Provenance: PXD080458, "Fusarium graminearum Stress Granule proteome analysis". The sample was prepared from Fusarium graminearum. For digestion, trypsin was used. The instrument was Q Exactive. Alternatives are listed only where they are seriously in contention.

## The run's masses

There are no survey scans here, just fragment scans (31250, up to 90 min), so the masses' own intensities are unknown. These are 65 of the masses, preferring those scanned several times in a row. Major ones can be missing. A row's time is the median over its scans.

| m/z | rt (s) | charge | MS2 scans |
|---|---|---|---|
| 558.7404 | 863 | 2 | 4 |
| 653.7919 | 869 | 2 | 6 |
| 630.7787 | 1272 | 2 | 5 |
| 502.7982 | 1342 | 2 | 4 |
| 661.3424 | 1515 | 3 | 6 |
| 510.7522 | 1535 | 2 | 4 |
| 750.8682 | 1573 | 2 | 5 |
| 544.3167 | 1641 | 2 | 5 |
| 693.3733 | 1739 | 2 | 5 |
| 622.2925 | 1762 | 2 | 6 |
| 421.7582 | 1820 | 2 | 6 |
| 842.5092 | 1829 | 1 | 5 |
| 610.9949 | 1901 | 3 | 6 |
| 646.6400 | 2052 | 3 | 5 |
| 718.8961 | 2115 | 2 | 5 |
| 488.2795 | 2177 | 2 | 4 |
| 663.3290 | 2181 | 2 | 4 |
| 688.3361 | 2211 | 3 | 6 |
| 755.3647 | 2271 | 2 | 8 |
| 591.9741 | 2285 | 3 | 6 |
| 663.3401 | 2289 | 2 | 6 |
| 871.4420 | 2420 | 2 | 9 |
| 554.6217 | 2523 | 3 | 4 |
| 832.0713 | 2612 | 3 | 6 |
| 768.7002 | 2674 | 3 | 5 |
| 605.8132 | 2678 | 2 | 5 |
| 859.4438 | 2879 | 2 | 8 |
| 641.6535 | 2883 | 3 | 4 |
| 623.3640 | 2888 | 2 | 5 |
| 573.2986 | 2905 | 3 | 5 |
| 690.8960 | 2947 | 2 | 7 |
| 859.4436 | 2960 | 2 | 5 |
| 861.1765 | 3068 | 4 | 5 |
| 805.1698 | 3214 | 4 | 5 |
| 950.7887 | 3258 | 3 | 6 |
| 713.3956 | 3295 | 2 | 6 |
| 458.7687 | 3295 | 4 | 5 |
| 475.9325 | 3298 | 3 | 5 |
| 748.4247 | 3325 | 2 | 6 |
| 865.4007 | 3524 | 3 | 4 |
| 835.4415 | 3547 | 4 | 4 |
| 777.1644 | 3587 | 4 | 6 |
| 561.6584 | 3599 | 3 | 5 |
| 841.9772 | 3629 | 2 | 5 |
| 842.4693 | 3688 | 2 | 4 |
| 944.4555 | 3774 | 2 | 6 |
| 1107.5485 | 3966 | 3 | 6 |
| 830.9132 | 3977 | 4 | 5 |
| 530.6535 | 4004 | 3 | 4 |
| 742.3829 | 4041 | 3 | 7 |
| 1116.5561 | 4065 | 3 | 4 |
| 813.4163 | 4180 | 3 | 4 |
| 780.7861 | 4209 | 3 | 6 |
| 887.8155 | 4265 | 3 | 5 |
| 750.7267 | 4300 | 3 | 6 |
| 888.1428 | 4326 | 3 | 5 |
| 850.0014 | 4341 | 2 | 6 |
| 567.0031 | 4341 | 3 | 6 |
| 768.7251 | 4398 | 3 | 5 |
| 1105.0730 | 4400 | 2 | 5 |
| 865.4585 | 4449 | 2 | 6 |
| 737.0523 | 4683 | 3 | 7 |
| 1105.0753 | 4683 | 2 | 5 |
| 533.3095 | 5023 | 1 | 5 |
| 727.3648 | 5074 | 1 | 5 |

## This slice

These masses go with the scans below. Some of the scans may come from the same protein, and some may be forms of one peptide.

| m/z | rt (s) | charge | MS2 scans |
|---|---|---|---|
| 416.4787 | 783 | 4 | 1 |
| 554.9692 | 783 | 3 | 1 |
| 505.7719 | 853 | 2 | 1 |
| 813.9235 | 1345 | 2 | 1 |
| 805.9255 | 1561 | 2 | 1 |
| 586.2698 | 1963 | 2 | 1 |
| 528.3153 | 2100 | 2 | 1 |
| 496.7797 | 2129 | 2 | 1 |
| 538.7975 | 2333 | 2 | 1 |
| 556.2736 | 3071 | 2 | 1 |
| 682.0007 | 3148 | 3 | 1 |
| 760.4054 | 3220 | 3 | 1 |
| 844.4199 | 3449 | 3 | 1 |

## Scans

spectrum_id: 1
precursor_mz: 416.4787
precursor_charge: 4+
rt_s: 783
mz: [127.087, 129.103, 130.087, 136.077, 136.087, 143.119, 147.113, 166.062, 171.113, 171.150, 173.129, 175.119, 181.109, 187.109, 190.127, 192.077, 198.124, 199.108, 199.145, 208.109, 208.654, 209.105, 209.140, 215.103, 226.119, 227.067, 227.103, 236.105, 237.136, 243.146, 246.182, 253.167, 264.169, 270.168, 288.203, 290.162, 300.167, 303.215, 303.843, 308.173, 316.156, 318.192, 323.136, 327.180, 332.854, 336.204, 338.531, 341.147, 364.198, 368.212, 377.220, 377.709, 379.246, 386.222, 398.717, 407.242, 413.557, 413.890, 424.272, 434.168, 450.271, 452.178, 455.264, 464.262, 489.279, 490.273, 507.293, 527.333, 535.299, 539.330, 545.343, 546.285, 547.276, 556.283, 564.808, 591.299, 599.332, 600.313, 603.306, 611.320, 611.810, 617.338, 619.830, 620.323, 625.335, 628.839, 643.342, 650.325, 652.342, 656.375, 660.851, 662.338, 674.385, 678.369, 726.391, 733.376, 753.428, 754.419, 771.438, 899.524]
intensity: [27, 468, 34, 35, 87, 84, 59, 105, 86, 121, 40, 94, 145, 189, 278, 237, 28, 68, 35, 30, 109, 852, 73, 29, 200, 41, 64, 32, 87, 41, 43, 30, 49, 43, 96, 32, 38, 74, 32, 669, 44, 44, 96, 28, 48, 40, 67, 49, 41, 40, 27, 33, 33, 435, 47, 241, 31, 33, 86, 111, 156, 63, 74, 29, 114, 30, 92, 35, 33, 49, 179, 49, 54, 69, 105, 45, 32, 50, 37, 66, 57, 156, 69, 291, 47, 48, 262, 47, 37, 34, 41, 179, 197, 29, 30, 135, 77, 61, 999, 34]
Call: AHVVQDNKPEELRK (0.99)
From: Mediator of RNA polymerase II transcription subunit 18 (MED18, A0A2H3FJQ4, Gibberella zeae)
Fragment matches: 147.113 = y1+, 303.215 = y2+, 208.654 = y3++, 545.343 = y4+, 674.385 = y5+, 771.438 = y6+, 386.222 = y6++, 450.271 = y7++, 507.293 = y8++, 338.531 = y8+++, 564.808 = y9++, 628.839 = y10++, 678.369 = y11++, 398.717 = y13++++, 209.105 = b2+, 308.173 = b3+, 407.242 = b4+, 535.299 = b5+, 650.325 = b6+, 129.103 = y1-H2O+, 130.087 = y1-NH3+, 527.333 = y4-H2O+, 264.169 = y4-H2O++, 656.375 = y5-H2O+, 753.428 = y6-H2O+, 754.419 = y6-NH3+, 377.220 = y6-H2O++, 377.709 = y6-NH3++, 619.830 = y10-H2O++, 620.323 = y10-NH3++, 290.162 = b3-H2O+, 181.109 = a2+, 379.246 = a4+, 171.150 = int VV-CO, 199.108 = int PE-CO, 199.145 = int VV, 209.140 = int HV-CO, 227.103 = int PE, 237.136 = int HV, 243.146 = int NK, 336.204 = int HVV, 464.262 = int HVVQ, 625.335 = int PEELR

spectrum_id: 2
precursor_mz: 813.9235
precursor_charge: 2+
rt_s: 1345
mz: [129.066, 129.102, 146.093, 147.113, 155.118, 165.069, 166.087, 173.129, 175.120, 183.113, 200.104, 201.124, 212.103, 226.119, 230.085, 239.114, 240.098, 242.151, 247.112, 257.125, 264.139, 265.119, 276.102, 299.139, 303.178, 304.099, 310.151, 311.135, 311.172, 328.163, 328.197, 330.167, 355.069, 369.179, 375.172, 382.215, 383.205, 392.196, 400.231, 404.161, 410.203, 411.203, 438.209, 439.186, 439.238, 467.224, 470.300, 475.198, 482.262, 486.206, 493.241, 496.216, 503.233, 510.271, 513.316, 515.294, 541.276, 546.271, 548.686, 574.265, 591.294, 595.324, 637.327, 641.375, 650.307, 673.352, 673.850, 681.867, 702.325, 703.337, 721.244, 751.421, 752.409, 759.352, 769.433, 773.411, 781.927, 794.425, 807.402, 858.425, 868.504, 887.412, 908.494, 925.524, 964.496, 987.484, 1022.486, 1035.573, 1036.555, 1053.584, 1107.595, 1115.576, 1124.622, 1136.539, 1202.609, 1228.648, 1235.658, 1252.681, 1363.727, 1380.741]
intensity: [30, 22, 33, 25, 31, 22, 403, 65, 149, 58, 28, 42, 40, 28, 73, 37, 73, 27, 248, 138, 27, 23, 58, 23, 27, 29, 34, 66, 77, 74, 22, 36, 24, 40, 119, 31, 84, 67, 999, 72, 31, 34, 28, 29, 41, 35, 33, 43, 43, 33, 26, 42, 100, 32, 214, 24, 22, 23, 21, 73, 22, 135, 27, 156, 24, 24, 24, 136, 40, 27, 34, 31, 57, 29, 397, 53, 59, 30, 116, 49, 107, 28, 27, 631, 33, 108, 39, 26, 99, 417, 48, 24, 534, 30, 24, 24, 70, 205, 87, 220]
Call: VM(ox)QQAQGVQQLPQR (0.99)
From: Mediator of RNA polymerase II transcription subunit 18 (MED18, A0A2H3FJQ4, Gibberella zeae)
Fragment matches: 175.120 = y1+, 303.178 = y2+, 400.231 = y3+, 513.316 = y4+, 641.375 = y5+, 769.433 = y6+, 868.504 = y7+, 925.524 = y8+, 1053.584 = y9+, 1124.622 = y10+, 1252.681 = y11+, 1380.741 = y12+, 247.112 = b2+, 375.172 = b3+, 503.233 = b4+, 574.265 = b5+, 702.325 = b6+, 759.352 = b7+, 858.425 = b8+, 383.205 = y3-NH3+, 752.409 = y6-NH3+, 908.494 = y8-NH3+, 1036.555 = y9-NH3+, 1107.595 = y10-NH3+, 1235.658 = y11-NH3+, 183.113 = b2-CH4SO+, 311.172 = b3-CH4SO+, 486.206 = b4-NH3+, 510.271 = b5-CH4SO+, 546.271 = a5+, 781.927 = prec-CH4SO++, 200.104 = int QA, 226.119 = int PQ, 242.151 = int QL, 257.125 = int QQ, 276.102 = int M(ox)Q, 328.163 = int QQA, 404.161 = int M(ox)QQ, 475.198 = int M(ox)QQA

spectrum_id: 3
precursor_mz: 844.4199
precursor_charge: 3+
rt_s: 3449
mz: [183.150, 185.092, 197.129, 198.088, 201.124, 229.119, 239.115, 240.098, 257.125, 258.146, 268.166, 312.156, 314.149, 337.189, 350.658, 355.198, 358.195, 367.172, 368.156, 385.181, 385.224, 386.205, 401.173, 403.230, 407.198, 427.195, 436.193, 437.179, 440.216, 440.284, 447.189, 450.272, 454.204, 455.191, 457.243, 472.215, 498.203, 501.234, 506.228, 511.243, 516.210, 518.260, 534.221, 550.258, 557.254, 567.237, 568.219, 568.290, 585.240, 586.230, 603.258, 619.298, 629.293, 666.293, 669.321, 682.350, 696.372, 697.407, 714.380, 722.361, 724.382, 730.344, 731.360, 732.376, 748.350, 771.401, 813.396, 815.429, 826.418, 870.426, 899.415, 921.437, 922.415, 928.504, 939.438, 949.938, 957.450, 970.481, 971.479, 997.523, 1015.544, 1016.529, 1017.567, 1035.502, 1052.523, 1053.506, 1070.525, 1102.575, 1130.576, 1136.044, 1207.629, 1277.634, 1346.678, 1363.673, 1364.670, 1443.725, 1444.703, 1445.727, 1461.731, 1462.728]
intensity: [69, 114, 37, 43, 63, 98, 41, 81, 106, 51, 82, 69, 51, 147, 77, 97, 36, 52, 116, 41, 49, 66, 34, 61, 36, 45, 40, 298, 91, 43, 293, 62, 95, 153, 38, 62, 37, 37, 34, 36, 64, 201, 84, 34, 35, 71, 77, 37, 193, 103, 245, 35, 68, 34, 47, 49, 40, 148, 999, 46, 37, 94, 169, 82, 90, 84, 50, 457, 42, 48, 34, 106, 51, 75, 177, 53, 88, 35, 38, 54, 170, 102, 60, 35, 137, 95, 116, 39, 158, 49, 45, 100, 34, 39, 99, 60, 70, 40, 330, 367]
Call: QQQSMPLGSLPSFDSLTPVDQQK (0.99)
From: Mediator of RNA polymerase II transcription subunit 18 (MED18, A0A2H3FJQ4, Gibberella zeae)
Fragment matches: 403.230 = y3+, 518.260 = y4+, 714.380 = y6+, 815.429 = y7+, 928.504 = y8+, 1015.544 = y9+, 1130.576 = y10+, 1277.634 = y11+, 1364.670 = y12+, 1461.731 = y13+, 731.360 = y13++, 257.125 = b2+, 385.181 = b3+, 472.215 = b4+, 603.258 = b5+, 813.396 = b7+, 870.426 = b8+, 957.450 = b9+, 1070.525 = b10+, 258.146 = y2-NH3+, 386.205 = y3-NH3+, 501.234 = y4-NH3+, 696.372 = y6-H2O+, 997.523 = y9-H2O+, 1346.678 = y12-H2O+, 1443.725 = y13-H2O+, 1444.703 = y13-NH3+, 722.361 = y13-H2O++, 239.115 = b2-H2O+, 240.098 = b2-NH3+, 367.172 = b3-H2O+, 368.156 = b3-NH3+, 454.204 = b4-H2O+, 455.191 = b4-NH3+, 585.240 = b5-H2O+, 586.230 = b5-NH3+, 939.438 = b9-H2O+, 1052.523 = b10-H2O+, 1053.506 = b10-NH3+, 185.092 = int PS, 197.129 = int PV, 201.124 = int SL, 268.166 = int PLG, 312.156 = int PVD, 355.198 = int PLGS, 440.216 = int PVDQ, 447.189 = int PSFD, 534.221 = int PSFDS, 1462.728 = y13+ 13C

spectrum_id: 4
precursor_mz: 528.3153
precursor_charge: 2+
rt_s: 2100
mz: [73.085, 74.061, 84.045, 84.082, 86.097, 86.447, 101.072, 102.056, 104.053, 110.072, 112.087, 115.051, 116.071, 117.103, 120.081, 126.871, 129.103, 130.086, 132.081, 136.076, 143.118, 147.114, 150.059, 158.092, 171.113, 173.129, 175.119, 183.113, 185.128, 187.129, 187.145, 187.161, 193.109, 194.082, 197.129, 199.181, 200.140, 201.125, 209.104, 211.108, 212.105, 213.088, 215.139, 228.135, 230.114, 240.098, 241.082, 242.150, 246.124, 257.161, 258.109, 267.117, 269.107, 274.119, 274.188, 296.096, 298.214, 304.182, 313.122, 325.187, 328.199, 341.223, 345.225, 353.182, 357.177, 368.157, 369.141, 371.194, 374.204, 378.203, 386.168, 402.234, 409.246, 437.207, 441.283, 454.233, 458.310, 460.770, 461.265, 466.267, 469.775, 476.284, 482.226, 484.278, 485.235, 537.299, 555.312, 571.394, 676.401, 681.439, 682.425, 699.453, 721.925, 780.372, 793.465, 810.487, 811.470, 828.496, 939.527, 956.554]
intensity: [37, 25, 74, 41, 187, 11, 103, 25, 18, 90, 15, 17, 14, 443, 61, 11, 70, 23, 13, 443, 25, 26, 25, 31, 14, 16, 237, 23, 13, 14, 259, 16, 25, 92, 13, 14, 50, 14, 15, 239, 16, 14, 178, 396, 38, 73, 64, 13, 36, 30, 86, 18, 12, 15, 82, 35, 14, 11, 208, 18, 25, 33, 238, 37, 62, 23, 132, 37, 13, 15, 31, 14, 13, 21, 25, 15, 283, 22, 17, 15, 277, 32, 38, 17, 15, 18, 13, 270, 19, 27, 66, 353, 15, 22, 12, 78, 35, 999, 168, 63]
Call: VQEQLLAVR (0.99)
From: Mediator of RNA polymerase II transcription subunit 18 (MED18, A0A2H3FJQ4, Gibberella zeae)
Fragment matches: 175.119 = y1+, 274.188 = y2+, 345.225 = y3+, 458.310 = y4+, 571.394 = y5+, 699.453 = y6+, 828.496 = y7+, 956.554 = y8+, 228.135 = b2+, 357.177 = b3+, 485.235 = b4+, 158.092 = y1-NH3+, 257.161 = y2-NH3+, 328.199 = y3-NH3+, 441.283 = y4-NH3+, 682.425 = y6-NH3+, 810.487 = y7-H2O+, 811.470 = y7-NH3+, 939.527 = y8-NH3+, 469.775 = y8-H2O++, 211.108 = b2-NH3+, 200.140 = a2+, 143.118 = int AV-CO, 171.113 = int AV, 185.128 = int LA, 230.114 = int QE-CO, 240.098 = int QE-H2O, 242.150 = int QL, 258.109 = int QE, 298.214 = int LLA, 353.182 = int EQL-H2O, 368.157 = int QEQ-H2O, 371.194 = int EQL, 386.168 = int QEQ, 484.278 = int EQLL, 84.045 = imm. E-H2O, 86.097 = imm. L/I, 101.072 = imm. Q, 102.056 = imm. E, 112.087 = imm. R-NH3

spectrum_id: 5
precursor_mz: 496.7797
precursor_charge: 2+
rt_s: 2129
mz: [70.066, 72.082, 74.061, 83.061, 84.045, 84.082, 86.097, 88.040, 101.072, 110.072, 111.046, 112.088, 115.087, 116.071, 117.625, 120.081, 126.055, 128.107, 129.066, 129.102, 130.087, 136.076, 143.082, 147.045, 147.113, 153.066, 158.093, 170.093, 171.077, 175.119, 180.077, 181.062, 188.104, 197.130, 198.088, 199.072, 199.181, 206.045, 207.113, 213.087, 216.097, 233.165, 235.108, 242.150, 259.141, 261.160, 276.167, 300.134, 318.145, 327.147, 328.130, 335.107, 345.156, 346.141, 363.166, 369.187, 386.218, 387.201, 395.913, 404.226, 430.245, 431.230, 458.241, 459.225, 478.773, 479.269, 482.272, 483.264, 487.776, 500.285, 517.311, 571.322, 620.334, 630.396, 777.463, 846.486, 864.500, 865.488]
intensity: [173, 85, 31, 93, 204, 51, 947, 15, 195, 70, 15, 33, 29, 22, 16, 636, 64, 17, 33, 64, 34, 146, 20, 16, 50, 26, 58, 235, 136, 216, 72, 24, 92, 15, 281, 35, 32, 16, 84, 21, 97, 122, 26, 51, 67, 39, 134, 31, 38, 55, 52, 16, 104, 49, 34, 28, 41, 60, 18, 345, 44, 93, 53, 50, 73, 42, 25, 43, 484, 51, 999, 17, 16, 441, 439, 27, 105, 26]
Call: QSFILQTR (0.99)
From: Mediator of RNA polymerase II transcription subunit 18 (MED18, A0A2H3FJQ4, Gibberella zeae)
Fragment matches: 175.119 = y1+, 276.167 = y2+, 404.226 = y3+, 517.311 = y4+, 630.396 = y5+, 777.463 = y6+, 864.500 = y7+, 216.097 = b2+, 363.166 = b3+, 158.093 = y1-NH3+, 259.141 = y2-NH3+, 386.218 = y3-H2O+, 387.201 = y3-NH3+, 500.285 = y4-NH3+, 846.486 = y7-H2O+, 198.088 = b2-H2O+, 199.072 = b2-NH3+, 345.156 = b3-H2O+, 346.141 = b3-NH3+, 458.241 = b4-H2O+, 459.225 = b4-NH3+, 571.322 = b5-H2O+, 101.072 = a1+, 188.104 = a2+, 487.776 = prec-H2O++, 207.113 = int SF-CO, 233.165 = int FI-CO, 235.108 = int SF, 242.150 = int LQ, 261.160 = int FI, 74.061 = imm. T, 84.045 = imm. Q-NH3, 86.097 = imm. L/I, 112.088 = imm. R-NH3, 120.081 = imm. F

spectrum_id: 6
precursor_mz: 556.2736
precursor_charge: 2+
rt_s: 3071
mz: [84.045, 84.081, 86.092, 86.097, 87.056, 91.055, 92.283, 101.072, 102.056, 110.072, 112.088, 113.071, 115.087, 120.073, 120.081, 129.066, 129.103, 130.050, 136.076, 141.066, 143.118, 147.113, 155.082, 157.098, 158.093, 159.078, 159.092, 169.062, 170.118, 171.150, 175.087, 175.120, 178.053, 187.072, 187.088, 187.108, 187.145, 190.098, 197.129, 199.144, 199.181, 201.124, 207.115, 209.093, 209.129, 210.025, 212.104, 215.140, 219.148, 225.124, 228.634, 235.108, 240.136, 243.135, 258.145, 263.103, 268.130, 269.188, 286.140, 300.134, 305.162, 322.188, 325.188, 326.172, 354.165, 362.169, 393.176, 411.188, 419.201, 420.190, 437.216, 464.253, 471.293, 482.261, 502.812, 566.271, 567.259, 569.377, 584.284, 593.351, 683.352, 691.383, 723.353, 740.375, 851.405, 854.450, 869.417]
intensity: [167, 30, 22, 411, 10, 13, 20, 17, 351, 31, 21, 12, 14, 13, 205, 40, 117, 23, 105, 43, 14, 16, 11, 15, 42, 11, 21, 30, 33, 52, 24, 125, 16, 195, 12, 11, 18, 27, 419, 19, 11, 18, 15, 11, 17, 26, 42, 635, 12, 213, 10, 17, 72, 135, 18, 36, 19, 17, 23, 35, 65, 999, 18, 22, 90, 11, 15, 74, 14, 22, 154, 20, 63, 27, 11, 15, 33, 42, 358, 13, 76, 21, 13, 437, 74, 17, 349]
Call: ELEGVFDFR (0.99)
From: Mediator of RNA polymerase II transcription subunit 18 (MED18, A0A2H3FJQ4, Gibberella zeae)
Fragment matches: 175.120 = y1+, 322.188 = y2+, 437.216 = y3+, 584.284 = y4+, 683.352 = y5+, 740.375 = y6+, 869.417 = y7+, 243.135 = b2+, 158.093 = y1-NH3+, 305.162 = y2-NH3+, 419.201 = y3-H2O+, 420.190 = y3-NH3+, 566.271 = y4-H2O+, 567.259 = y4-NH3+, 723.353 = y6-NH3+, 851.405 = y7-H2O+, 225.124 = b2-H2O+, 354.165 = b3-H2O+, 411.188 = b4-H2O+, 102.056 = a1+, 215.140 = a2+, 129.103 = int GV-CO, 157.098 = int GV, 159.078 = int EG-CO, 169.062 = int EG-H2O, 187.072 = int EG, 235.108 = int FD-CO, 263.103 = int FD, 268.130 = int EGV-H2O, 286.140 = int EGV, 362.169 = int VFD, 84.045 = imm. E-H2O, 86.097 = imm. L/I, 112.088 = imm. R-NH3, 120.081 = imm. F

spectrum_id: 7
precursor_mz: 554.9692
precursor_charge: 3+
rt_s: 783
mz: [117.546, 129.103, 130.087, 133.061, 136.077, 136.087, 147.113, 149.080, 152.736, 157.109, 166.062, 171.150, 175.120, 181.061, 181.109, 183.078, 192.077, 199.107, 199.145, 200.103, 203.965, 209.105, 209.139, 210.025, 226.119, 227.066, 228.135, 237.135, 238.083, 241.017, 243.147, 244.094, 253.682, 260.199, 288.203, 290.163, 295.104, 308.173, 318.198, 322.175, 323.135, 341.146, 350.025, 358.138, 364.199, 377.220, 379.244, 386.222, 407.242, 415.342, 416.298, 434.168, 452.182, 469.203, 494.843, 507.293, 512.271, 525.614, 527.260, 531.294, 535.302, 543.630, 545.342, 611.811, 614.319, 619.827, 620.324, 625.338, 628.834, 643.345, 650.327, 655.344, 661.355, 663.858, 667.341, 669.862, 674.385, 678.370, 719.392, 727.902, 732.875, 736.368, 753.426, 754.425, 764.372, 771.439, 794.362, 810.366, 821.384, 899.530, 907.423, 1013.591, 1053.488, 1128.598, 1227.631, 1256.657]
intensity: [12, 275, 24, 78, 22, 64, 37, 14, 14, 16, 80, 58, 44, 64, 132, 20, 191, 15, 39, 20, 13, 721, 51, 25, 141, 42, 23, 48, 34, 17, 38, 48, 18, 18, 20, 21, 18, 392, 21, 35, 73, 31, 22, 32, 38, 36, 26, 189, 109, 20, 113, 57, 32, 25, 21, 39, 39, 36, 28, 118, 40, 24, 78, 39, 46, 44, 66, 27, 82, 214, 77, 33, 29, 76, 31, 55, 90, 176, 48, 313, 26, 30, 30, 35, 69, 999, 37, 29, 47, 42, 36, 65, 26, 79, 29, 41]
Same neutral mass as scan 1, at another charge and at about the same time. Shared peaks include scan 1's y1+, y4+, y5+, y6+, y6++, y8++, y10++ and y11++.
Call: AHVVQDNKPEELRK (0.99)
From: Mediator of RNA polymerase II transcription subunit 18 (MED18, A0A2H3FJQ4, Gibberella zeae)
Fragment matches: 147.113 = y1+, 416.298 = y3+, 545.342 = y4+, 674.385 = y5+, 771.439 = y6+, 386.222 = y6++, 899.530 = y7+, 507.293 = y8++, 1128.598 = y9+, 1256.657 = y10+, 628.834 = y10++, 678.370 = y11++, 727.902 = y12++, 531.294 = y13+++, 209.105 = b2+, 308.173 = b3+, 407.242 = b4+, 535.302 = b5+, 650.327 = b6+, 764.372 = b7+, 129.103 = y1-H2O+, 130.087 = y1-NH3+, 753.426 = y6-H2O+, 377.220 = y6-H2O++, 619.827 = y10-H2O++, 620.324 = y10-NH3++, 669.862 = y11-NH3++, 719.392 = y12-NH3++, 290.163 = b3-H2O+, 181.109 = a2+, 379.244 = a4+, 171.150 = int VV-CO, 199.145 = int VV, 209.139 = int HV-CO, 228.135 = int VQ, 237.135 = int HV, 243.147 = int NK, 244.094 = int QD, 358.138 = int QDN

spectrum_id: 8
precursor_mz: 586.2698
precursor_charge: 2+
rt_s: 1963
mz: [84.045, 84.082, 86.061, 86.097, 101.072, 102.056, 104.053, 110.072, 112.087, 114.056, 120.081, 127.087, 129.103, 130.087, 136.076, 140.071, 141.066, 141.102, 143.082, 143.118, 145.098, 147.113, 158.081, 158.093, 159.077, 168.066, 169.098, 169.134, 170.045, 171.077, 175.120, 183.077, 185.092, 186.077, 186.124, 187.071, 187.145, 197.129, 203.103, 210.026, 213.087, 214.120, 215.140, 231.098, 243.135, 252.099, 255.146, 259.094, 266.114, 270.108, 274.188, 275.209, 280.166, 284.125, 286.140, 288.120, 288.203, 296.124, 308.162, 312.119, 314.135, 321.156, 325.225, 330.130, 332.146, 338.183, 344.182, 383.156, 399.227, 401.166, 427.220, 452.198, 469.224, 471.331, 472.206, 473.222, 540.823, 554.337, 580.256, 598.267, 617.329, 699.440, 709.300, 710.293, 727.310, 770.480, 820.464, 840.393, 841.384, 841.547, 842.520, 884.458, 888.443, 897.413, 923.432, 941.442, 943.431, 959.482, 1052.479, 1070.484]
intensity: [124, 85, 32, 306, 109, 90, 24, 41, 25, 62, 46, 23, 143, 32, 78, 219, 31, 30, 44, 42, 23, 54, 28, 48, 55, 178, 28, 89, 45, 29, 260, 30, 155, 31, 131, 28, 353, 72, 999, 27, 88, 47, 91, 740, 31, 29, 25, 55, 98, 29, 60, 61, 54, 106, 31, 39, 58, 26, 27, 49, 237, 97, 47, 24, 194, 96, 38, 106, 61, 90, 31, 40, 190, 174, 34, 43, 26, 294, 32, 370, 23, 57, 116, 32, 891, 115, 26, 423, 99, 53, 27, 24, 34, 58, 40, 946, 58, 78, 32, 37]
Call: TETIEEMYR (0.99)
From: Mediator of RNA polymerase II transcription subunit 18 (MED18, A0A2H3FJQ4, Gibberella zeae)
Fragment matches: 175.120 = y1+, 338.183 = y2+, 469.224 = y3+, 598.267 = y4+, 727.310 = y5+, 840.393 = y6+, 941.442 = y7+, 1070.484 = y8+, 231.098 = b2+, 332.146 = b3+, 158.093 = y1-NH3+, 321.156 = y2-NH3+, 452.198 = y3-NH3+, 580.256 = y4-H2O+, 709.300 = y5-H2O+, 923.432 = y7-H2O+, 1052.479 = y8-H2O+, 213.087 = b2-H2O+, 314.135 = b3-H2O+, 427.220 = b4-H2O+, 203.103 = a2+, 187.145 = int TI-CO, 197.129 = int TI-H2O, 215.140 = int TI, 243.135 = int IE, 259.094 = int EE, 344.182 = int ETI, 473.222 = int ETIE, 84.045 = imm. E-H2O, 86.097 = imm. L/I, 102.056 = imm. E, 104.053 = imm. M, 112.087 = imm. R-NH3, 136.076 = imm. Y

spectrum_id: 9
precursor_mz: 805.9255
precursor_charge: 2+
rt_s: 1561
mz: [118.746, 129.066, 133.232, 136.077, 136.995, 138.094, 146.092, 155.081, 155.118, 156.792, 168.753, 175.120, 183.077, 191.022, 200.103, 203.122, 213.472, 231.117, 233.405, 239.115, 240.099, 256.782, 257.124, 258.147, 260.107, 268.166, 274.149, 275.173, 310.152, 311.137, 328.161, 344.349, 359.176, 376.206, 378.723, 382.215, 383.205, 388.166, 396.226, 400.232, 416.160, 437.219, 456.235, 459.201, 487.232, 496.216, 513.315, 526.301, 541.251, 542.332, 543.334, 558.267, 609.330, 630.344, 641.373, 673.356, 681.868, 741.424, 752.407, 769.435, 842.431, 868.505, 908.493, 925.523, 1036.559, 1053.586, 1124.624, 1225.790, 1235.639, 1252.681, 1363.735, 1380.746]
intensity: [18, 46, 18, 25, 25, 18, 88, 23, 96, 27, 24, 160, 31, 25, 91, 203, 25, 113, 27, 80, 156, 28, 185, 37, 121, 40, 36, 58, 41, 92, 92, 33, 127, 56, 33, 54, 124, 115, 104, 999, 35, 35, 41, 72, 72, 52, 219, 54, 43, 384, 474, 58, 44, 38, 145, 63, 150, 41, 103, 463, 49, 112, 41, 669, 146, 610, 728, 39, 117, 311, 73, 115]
Relative to scan 2, the neutral mass is about 16.00 Da lighter. The peaks in common include scan 2's y5+, y6+, y7+, y8+, y9+, y10+, y11+ and y12+. Shifted by that mass: that scan's b2+ to 231.117, b3+ to 359.176, b4+ to 487.232, b5+ to 558.267, b8+ to 842.431.
Call: VMQQAQGVQQLPQR (0.99)
From: Mediator of RNA polymerase II transcription subunit 18 (MED18, A0A2H3FJQ4, Gibberella zeae)
Fragment matches: 175.120 = y1+, 400.232 = y3+, 513.315 = y4+, 641.373 = y5+, 769.435 = y6+, 868.505 = y7+, 925.523 = y8+, 1053.586 = y9+, 1124.624 = y10+, 1252.681 = y11+, 1380.746 = y12+, 231.117 = b2+, 359.176 = b3+, 487.232 = b4+, 558.267 = b5+, 842.431 = b8+, 383.205 = y3-NH3+, 752.407 = y6-NH3+, 908.493 = y8-NH3+, 1036.559 = y9-NH3+, 1235.639 = y11-NH3+, 541.251 = b5-NH3+, 203.122 = a2+, 200.103 = int QA, 257.124 = int QQ, 260.107 = int MQ, 328.161 = int QQA, 388.166 = int MQQ, 459.201 = int MQQA

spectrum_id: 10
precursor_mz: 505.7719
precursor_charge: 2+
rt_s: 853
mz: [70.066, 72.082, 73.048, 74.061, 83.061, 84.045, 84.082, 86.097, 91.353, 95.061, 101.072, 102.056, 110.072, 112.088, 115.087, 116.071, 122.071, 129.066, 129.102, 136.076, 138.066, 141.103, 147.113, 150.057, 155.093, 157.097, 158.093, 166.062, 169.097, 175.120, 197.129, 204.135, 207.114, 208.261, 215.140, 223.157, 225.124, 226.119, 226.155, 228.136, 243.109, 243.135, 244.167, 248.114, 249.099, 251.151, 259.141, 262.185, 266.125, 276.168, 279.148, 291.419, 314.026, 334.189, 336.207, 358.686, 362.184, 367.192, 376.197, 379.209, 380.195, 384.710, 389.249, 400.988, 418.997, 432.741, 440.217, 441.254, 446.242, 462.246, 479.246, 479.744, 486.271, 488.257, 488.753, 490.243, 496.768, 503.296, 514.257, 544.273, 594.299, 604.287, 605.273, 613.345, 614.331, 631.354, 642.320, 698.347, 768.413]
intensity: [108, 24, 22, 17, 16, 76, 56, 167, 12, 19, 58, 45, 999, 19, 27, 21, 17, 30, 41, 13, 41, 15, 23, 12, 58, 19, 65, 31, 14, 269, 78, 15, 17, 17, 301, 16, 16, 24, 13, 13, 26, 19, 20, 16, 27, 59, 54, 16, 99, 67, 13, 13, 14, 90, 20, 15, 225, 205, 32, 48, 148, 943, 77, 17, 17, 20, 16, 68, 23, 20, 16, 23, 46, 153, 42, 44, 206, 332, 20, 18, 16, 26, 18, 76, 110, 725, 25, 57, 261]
Call: ELHQNLTR (0.99)
From: Mediator of RNA polymerase II transcription subunit 18 (MED18, A0A2H3FJQ4, Gibberella zeae)
Fragment matches: 175.120 = y1+, 276.168 = y2+, 389.249 = y3+, 503.296 = y4+, 631.354 = y5+, 768.413 = y6+, 384.710 = y6++, 441.254 = y7++, 243.135 = b2+, 380.195 = b3+, 158.093 = y1-NH3+, 259.141 = y2-NH3+, 486.271 = y4-NH3+, 613.345 = y5-H2O+, 614.331 = y5-NH3+, 376.197 = y6-NH3++, 432.741 = y7-NH3++, 225.124 = b2-H2O+, 362.184 = b3-H2O+, 490.243 = b4-H2O+, 604.287 = b5-H2O+, 605.273 = b5-NH3+, 102.056 = a1+, 215.140 = a2+, 496.768 = prec-H2O++, 223.157 = int LH-CO, 228.136 = int NL, 243.109 = int QN, 251.151 = int LH, 266.125 = int HQ, 379.209 = int LHQ, 74.061 = imm. T, 84.045 = imm. E-H2O, 86.097 = imm. L/I, 101.072 = imm. Q, 110.072 = imm. H, 112.088 = imm. R-NH3

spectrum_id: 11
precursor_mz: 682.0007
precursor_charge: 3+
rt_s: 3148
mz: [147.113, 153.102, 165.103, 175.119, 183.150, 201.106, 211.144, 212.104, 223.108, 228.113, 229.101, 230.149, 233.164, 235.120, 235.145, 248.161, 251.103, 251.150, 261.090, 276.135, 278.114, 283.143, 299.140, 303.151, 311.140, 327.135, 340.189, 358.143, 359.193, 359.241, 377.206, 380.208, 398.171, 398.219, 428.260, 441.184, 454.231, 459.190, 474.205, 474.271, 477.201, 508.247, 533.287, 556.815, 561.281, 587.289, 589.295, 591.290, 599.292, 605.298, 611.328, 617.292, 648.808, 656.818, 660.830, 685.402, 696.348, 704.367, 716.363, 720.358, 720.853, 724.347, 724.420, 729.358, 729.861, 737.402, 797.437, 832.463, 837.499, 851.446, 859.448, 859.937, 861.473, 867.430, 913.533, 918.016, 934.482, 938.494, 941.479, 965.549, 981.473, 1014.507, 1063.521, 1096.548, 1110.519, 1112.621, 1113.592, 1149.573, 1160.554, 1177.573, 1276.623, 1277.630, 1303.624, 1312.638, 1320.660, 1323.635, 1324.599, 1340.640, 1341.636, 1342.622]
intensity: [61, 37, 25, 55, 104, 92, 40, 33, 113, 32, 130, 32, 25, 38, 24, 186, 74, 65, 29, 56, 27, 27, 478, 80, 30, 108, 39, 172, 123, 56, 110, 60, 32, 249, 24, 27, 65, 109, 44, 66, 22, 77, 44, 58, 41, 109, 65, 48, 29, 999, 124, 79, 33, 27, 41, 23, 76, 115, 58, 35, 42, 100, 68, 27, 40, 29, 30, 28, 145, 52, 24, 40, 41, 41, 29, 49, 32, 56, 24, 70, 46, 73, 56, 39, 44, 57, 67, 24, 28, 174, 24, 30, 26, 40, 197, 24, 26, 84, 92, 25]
Call: YYFLHPIENYVPMETK (0.99)
From: Mediator of RNA polymerase II transcription subunit 18 (MED18, A0A2H3FJQ4, Gibberella zeae)
Fragment matches: 147.113 = y1+, 248.161 = y2+, 377.206 = y3+, 508.247 = y4+, 605.298 = y5+, 303.151 = y5++, 704.367 = y6+, 867.430 = y7+, 981.473 = y8+, 1110.519 = y9+, 1320.660 = y11+, 660.830 = y11++, 729.358 = y12++, 859.448 = y14++, 327.135 = b2+, 474.205 = b3+, 587.289 = b4+, 724.347 = b5+, 934.482 = b7+, 1063.521 = b8+, 1177.573 = b9+, 589.295 = b9++, 1340.640 = b10+, 720.358 = b11++, 230.149 = y2-H2O+, 359.193 = y3-H2O+, 1303.624 = y11-NH3+, 720.853 = y12-NH3++, 1160.554 = b9-NH3+, 299.140 = a2+, 696.348 = a5+, 1149.573 = a9+, 1312.638 = a10+, 183.150 = int PI-CO, 201.106 = int PM-CO, 211.144 = int PI, 229.101 = int PM, 235.120 = int HP, 251.150 = int LH, 261.090 = int ME, 278.114 = int NY, 283.143 = int YF-CO, 311.140 = int YF, 340.189 = int PIE, 358.143 = int PME, 398.219 = int FLH, 454.231 = int PIEN, 459.190 = int PMET, 561.281 = int YFLH, 617.292 = int PIENY, 716.363 = int PIENYV, 729.861 = y12++ 13C, 1341.636 = b10+ 13C
Likely interfering peptide: SYFQLLHDALR (2+, m/z 681.86): 175.119 = y1+, 251.103 = b2+, 359.241 = y3+, 398.171 = b3+, 474.271 = y4+, 611.328 = y5+, 837.499 = y7+, 1112.621 = y9+

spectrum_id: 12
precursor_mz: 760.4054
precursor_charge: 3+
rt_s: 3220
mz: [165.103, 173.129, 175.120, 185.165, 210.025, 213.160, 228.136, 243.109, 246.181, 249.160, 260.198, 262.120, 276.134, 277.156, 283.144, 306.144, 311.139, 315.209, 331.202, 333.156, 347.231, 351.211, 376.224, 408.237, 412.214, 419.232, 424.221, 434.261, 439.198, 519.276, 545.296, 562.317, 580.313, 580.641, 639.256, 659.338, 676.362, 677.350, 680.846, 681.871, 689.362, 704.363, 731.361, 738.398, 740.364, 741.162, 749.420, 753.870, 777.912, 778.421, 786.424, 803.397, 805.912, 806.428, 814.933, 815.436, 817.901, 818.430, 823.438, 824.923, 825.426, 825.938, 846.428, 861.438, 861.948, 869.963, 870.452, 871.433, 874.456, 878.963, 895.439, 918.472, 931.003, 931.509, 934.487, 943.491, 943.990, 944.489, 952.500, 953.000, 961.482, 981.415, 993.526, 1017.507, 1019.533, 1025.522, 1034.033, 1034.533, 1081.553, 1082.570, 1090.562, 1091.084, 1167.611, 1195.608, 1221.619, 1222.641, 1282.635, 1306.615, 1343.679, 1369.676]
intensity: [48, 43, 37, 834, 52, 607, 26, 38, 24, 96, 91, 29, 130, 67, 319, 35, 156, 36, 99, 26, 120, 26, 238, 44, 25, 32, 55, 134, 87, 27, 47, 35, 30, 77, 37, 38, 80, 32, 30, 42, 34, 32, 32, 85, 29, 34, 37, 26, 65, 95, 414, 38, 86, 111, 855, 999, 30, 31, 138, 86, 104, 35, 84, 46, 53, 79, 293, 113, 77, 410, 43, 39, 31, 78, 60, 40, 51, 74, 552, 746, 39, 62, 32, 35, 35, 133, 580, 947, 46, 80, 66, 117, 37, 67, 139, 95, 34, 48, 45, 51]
Call: VLYFQGPPRPMGIFNQSSIK (0.99)
From: Mediator of RNA polymerase II transcription subunit 18 (MED18, A0A2H3FJQ4, Gibberella zeae)
Fragment matches: 260.198 = y2+, 347.231 = y3+, 434.261 = y4+, 562.317 = y5+, 676.362 = y6+, 823.438 = y7+, 412.214 = y7++, 993.526 = y9+, 1221.619 = y11+, 689.362 = y12++, 786.424 = y14++, 814.933 = y15++, 878.963 = y16++, 952.500 = y17++, 1034.033 = y18++, 1090.562 = y19++, 213.160 = b2+, 376.224 = b3+, 1343.679 = b12+, 545.296 = y5-NH3+, 659.338 = y6-NH3+, 680.846 = y12-NH3++, 777.912 = y14-NH3++, 805.912 = y15-H2O++, 806.428 = y15-NH3++, 869.963 = y16-H2O++, 870.452 = y16-NH3++, 943.491 = y17-H2O++, 943.990 = y17-NH3++, 1025.522 = y18-NH3++, 1081.553 = y19-H2O++, 185.165 = a2+, 243.109 = int NQ, 249.160 = int LY-CO, 262.120 = int FN, 276.134 = int FQ, 277.156 = int LY, 283.144 = int YF-CO, 311.139 = int YF, 333.156 = int FQG, 408.237 = int GPPR, 424.221 = int LYF, 439.198 = int YFQ, 778.421 = y14-NH3++ 13C, 815.436 = y15++ 13C, 944.489 = y17-NH3++ 13C, 953.000 = y17++ 13C, 1034.533 = y18++ 13C

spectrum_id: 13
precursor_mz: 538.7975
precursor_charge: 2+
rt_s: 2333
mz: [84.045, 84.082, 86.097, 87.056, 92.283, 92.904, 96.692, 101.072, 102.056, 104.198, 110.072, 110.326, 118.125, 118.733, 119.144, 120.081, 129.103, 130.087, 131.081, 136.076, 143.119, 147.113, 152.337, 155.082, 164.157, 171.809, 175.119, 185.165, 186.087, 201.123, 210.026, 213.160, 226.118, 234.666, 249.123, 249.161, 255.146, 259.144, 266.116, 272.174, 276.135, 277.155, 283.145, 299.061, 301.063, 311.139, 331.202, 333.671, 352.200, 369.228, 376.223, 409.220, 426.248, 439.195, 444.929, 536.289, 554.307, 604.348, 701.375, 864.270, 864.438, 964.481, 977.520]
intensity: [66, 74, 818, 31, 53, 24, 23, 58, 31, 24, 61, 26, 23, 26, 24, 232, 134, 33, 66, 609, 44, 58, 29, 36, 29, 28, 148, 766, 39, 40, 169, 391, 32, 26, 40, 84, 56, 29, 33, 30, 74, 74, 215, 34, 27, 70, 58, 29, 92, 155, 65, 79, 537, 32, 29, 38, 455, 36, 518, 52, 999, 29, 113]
Call: VLYFQGPPR (0.99)
From: Mediator of RNA polymerase II transcription subunit 18 (MED18, A0A2H3FJQ4, Gibberella zeae)
Fragment matches: 175.119 = y1+, 272.174 = y2+, 369.228 = y3+, 426.248 = y4+, 554.307 = y5+, 701.375 = y6+, 864.438 = y7+, 977.520 = y8+, 213.160 = b2+, 376.223 = b3+, 255.146 = y2-NH3+, 352.200 = y3-NH3+, 409.220 = y4-NH3+, 185.165 = a2+, 155.082 = int GP, 186.087 = int QG, 249.161 = int LY-CO, 276.135 = int FQ, 277.155 = int LY, 283.145 = int YF-CO, 311.139 = int YF, 84.045 = imm. Q-NH3, 86.097 = imm. L/I, 101.072 = imm. Q, 120.081 = imm. F, 136.076 = imm. Y

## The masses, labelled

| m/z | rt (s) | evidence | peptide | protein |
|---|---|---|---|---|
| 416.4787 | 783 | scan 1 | AHVVQDNKPEELRK | MED18 |
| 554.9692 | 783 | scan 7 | AHVVQDNKPEELRK | MED18 |
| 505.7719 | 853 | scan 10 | ELHQNLTR | MED18 |
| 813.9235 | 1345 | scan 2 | VM(ox)QQAQGVQQLPQR | MED18 |
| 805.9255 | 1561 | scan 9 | VMQQAQGVQQLPQR | MED18 |
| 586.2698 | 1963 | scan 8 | TETIEEMYR | MED18 |
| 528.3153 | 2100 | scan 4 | VQEQLLAVR | MED18 |
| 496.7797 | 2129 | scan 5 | QSFILQTR | MED18 |
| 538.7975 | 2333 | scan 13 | VLYFQGPPR | MED18 |
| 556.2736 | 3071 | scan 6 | ELEGVFDFR | MED18 |
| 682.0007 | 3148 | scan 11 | YYFLHPIENYVPMETK | MED18 |
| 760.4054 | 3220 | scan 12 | VLYFQGPPRPMGIFNQSSIK | MED18 |
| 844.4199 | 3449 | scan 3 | QQQSMPLGSLPSFDSLTPVDQQK | MED18 |

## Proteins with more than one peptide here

- Scans 1, 2, 3, 4, 5, 6, 7, 8, 9, 10, 11, 12 and 13: 11 peptides of Mediator of RNA polymerase II transcription subunit 18 (MED18, A0A2H3FJQ4, Gibberella zeae). These scans cover residues 37-56, 70-85, 152-160, 173-211, 219-241, 243-251 and 262-275 of its 280 residues.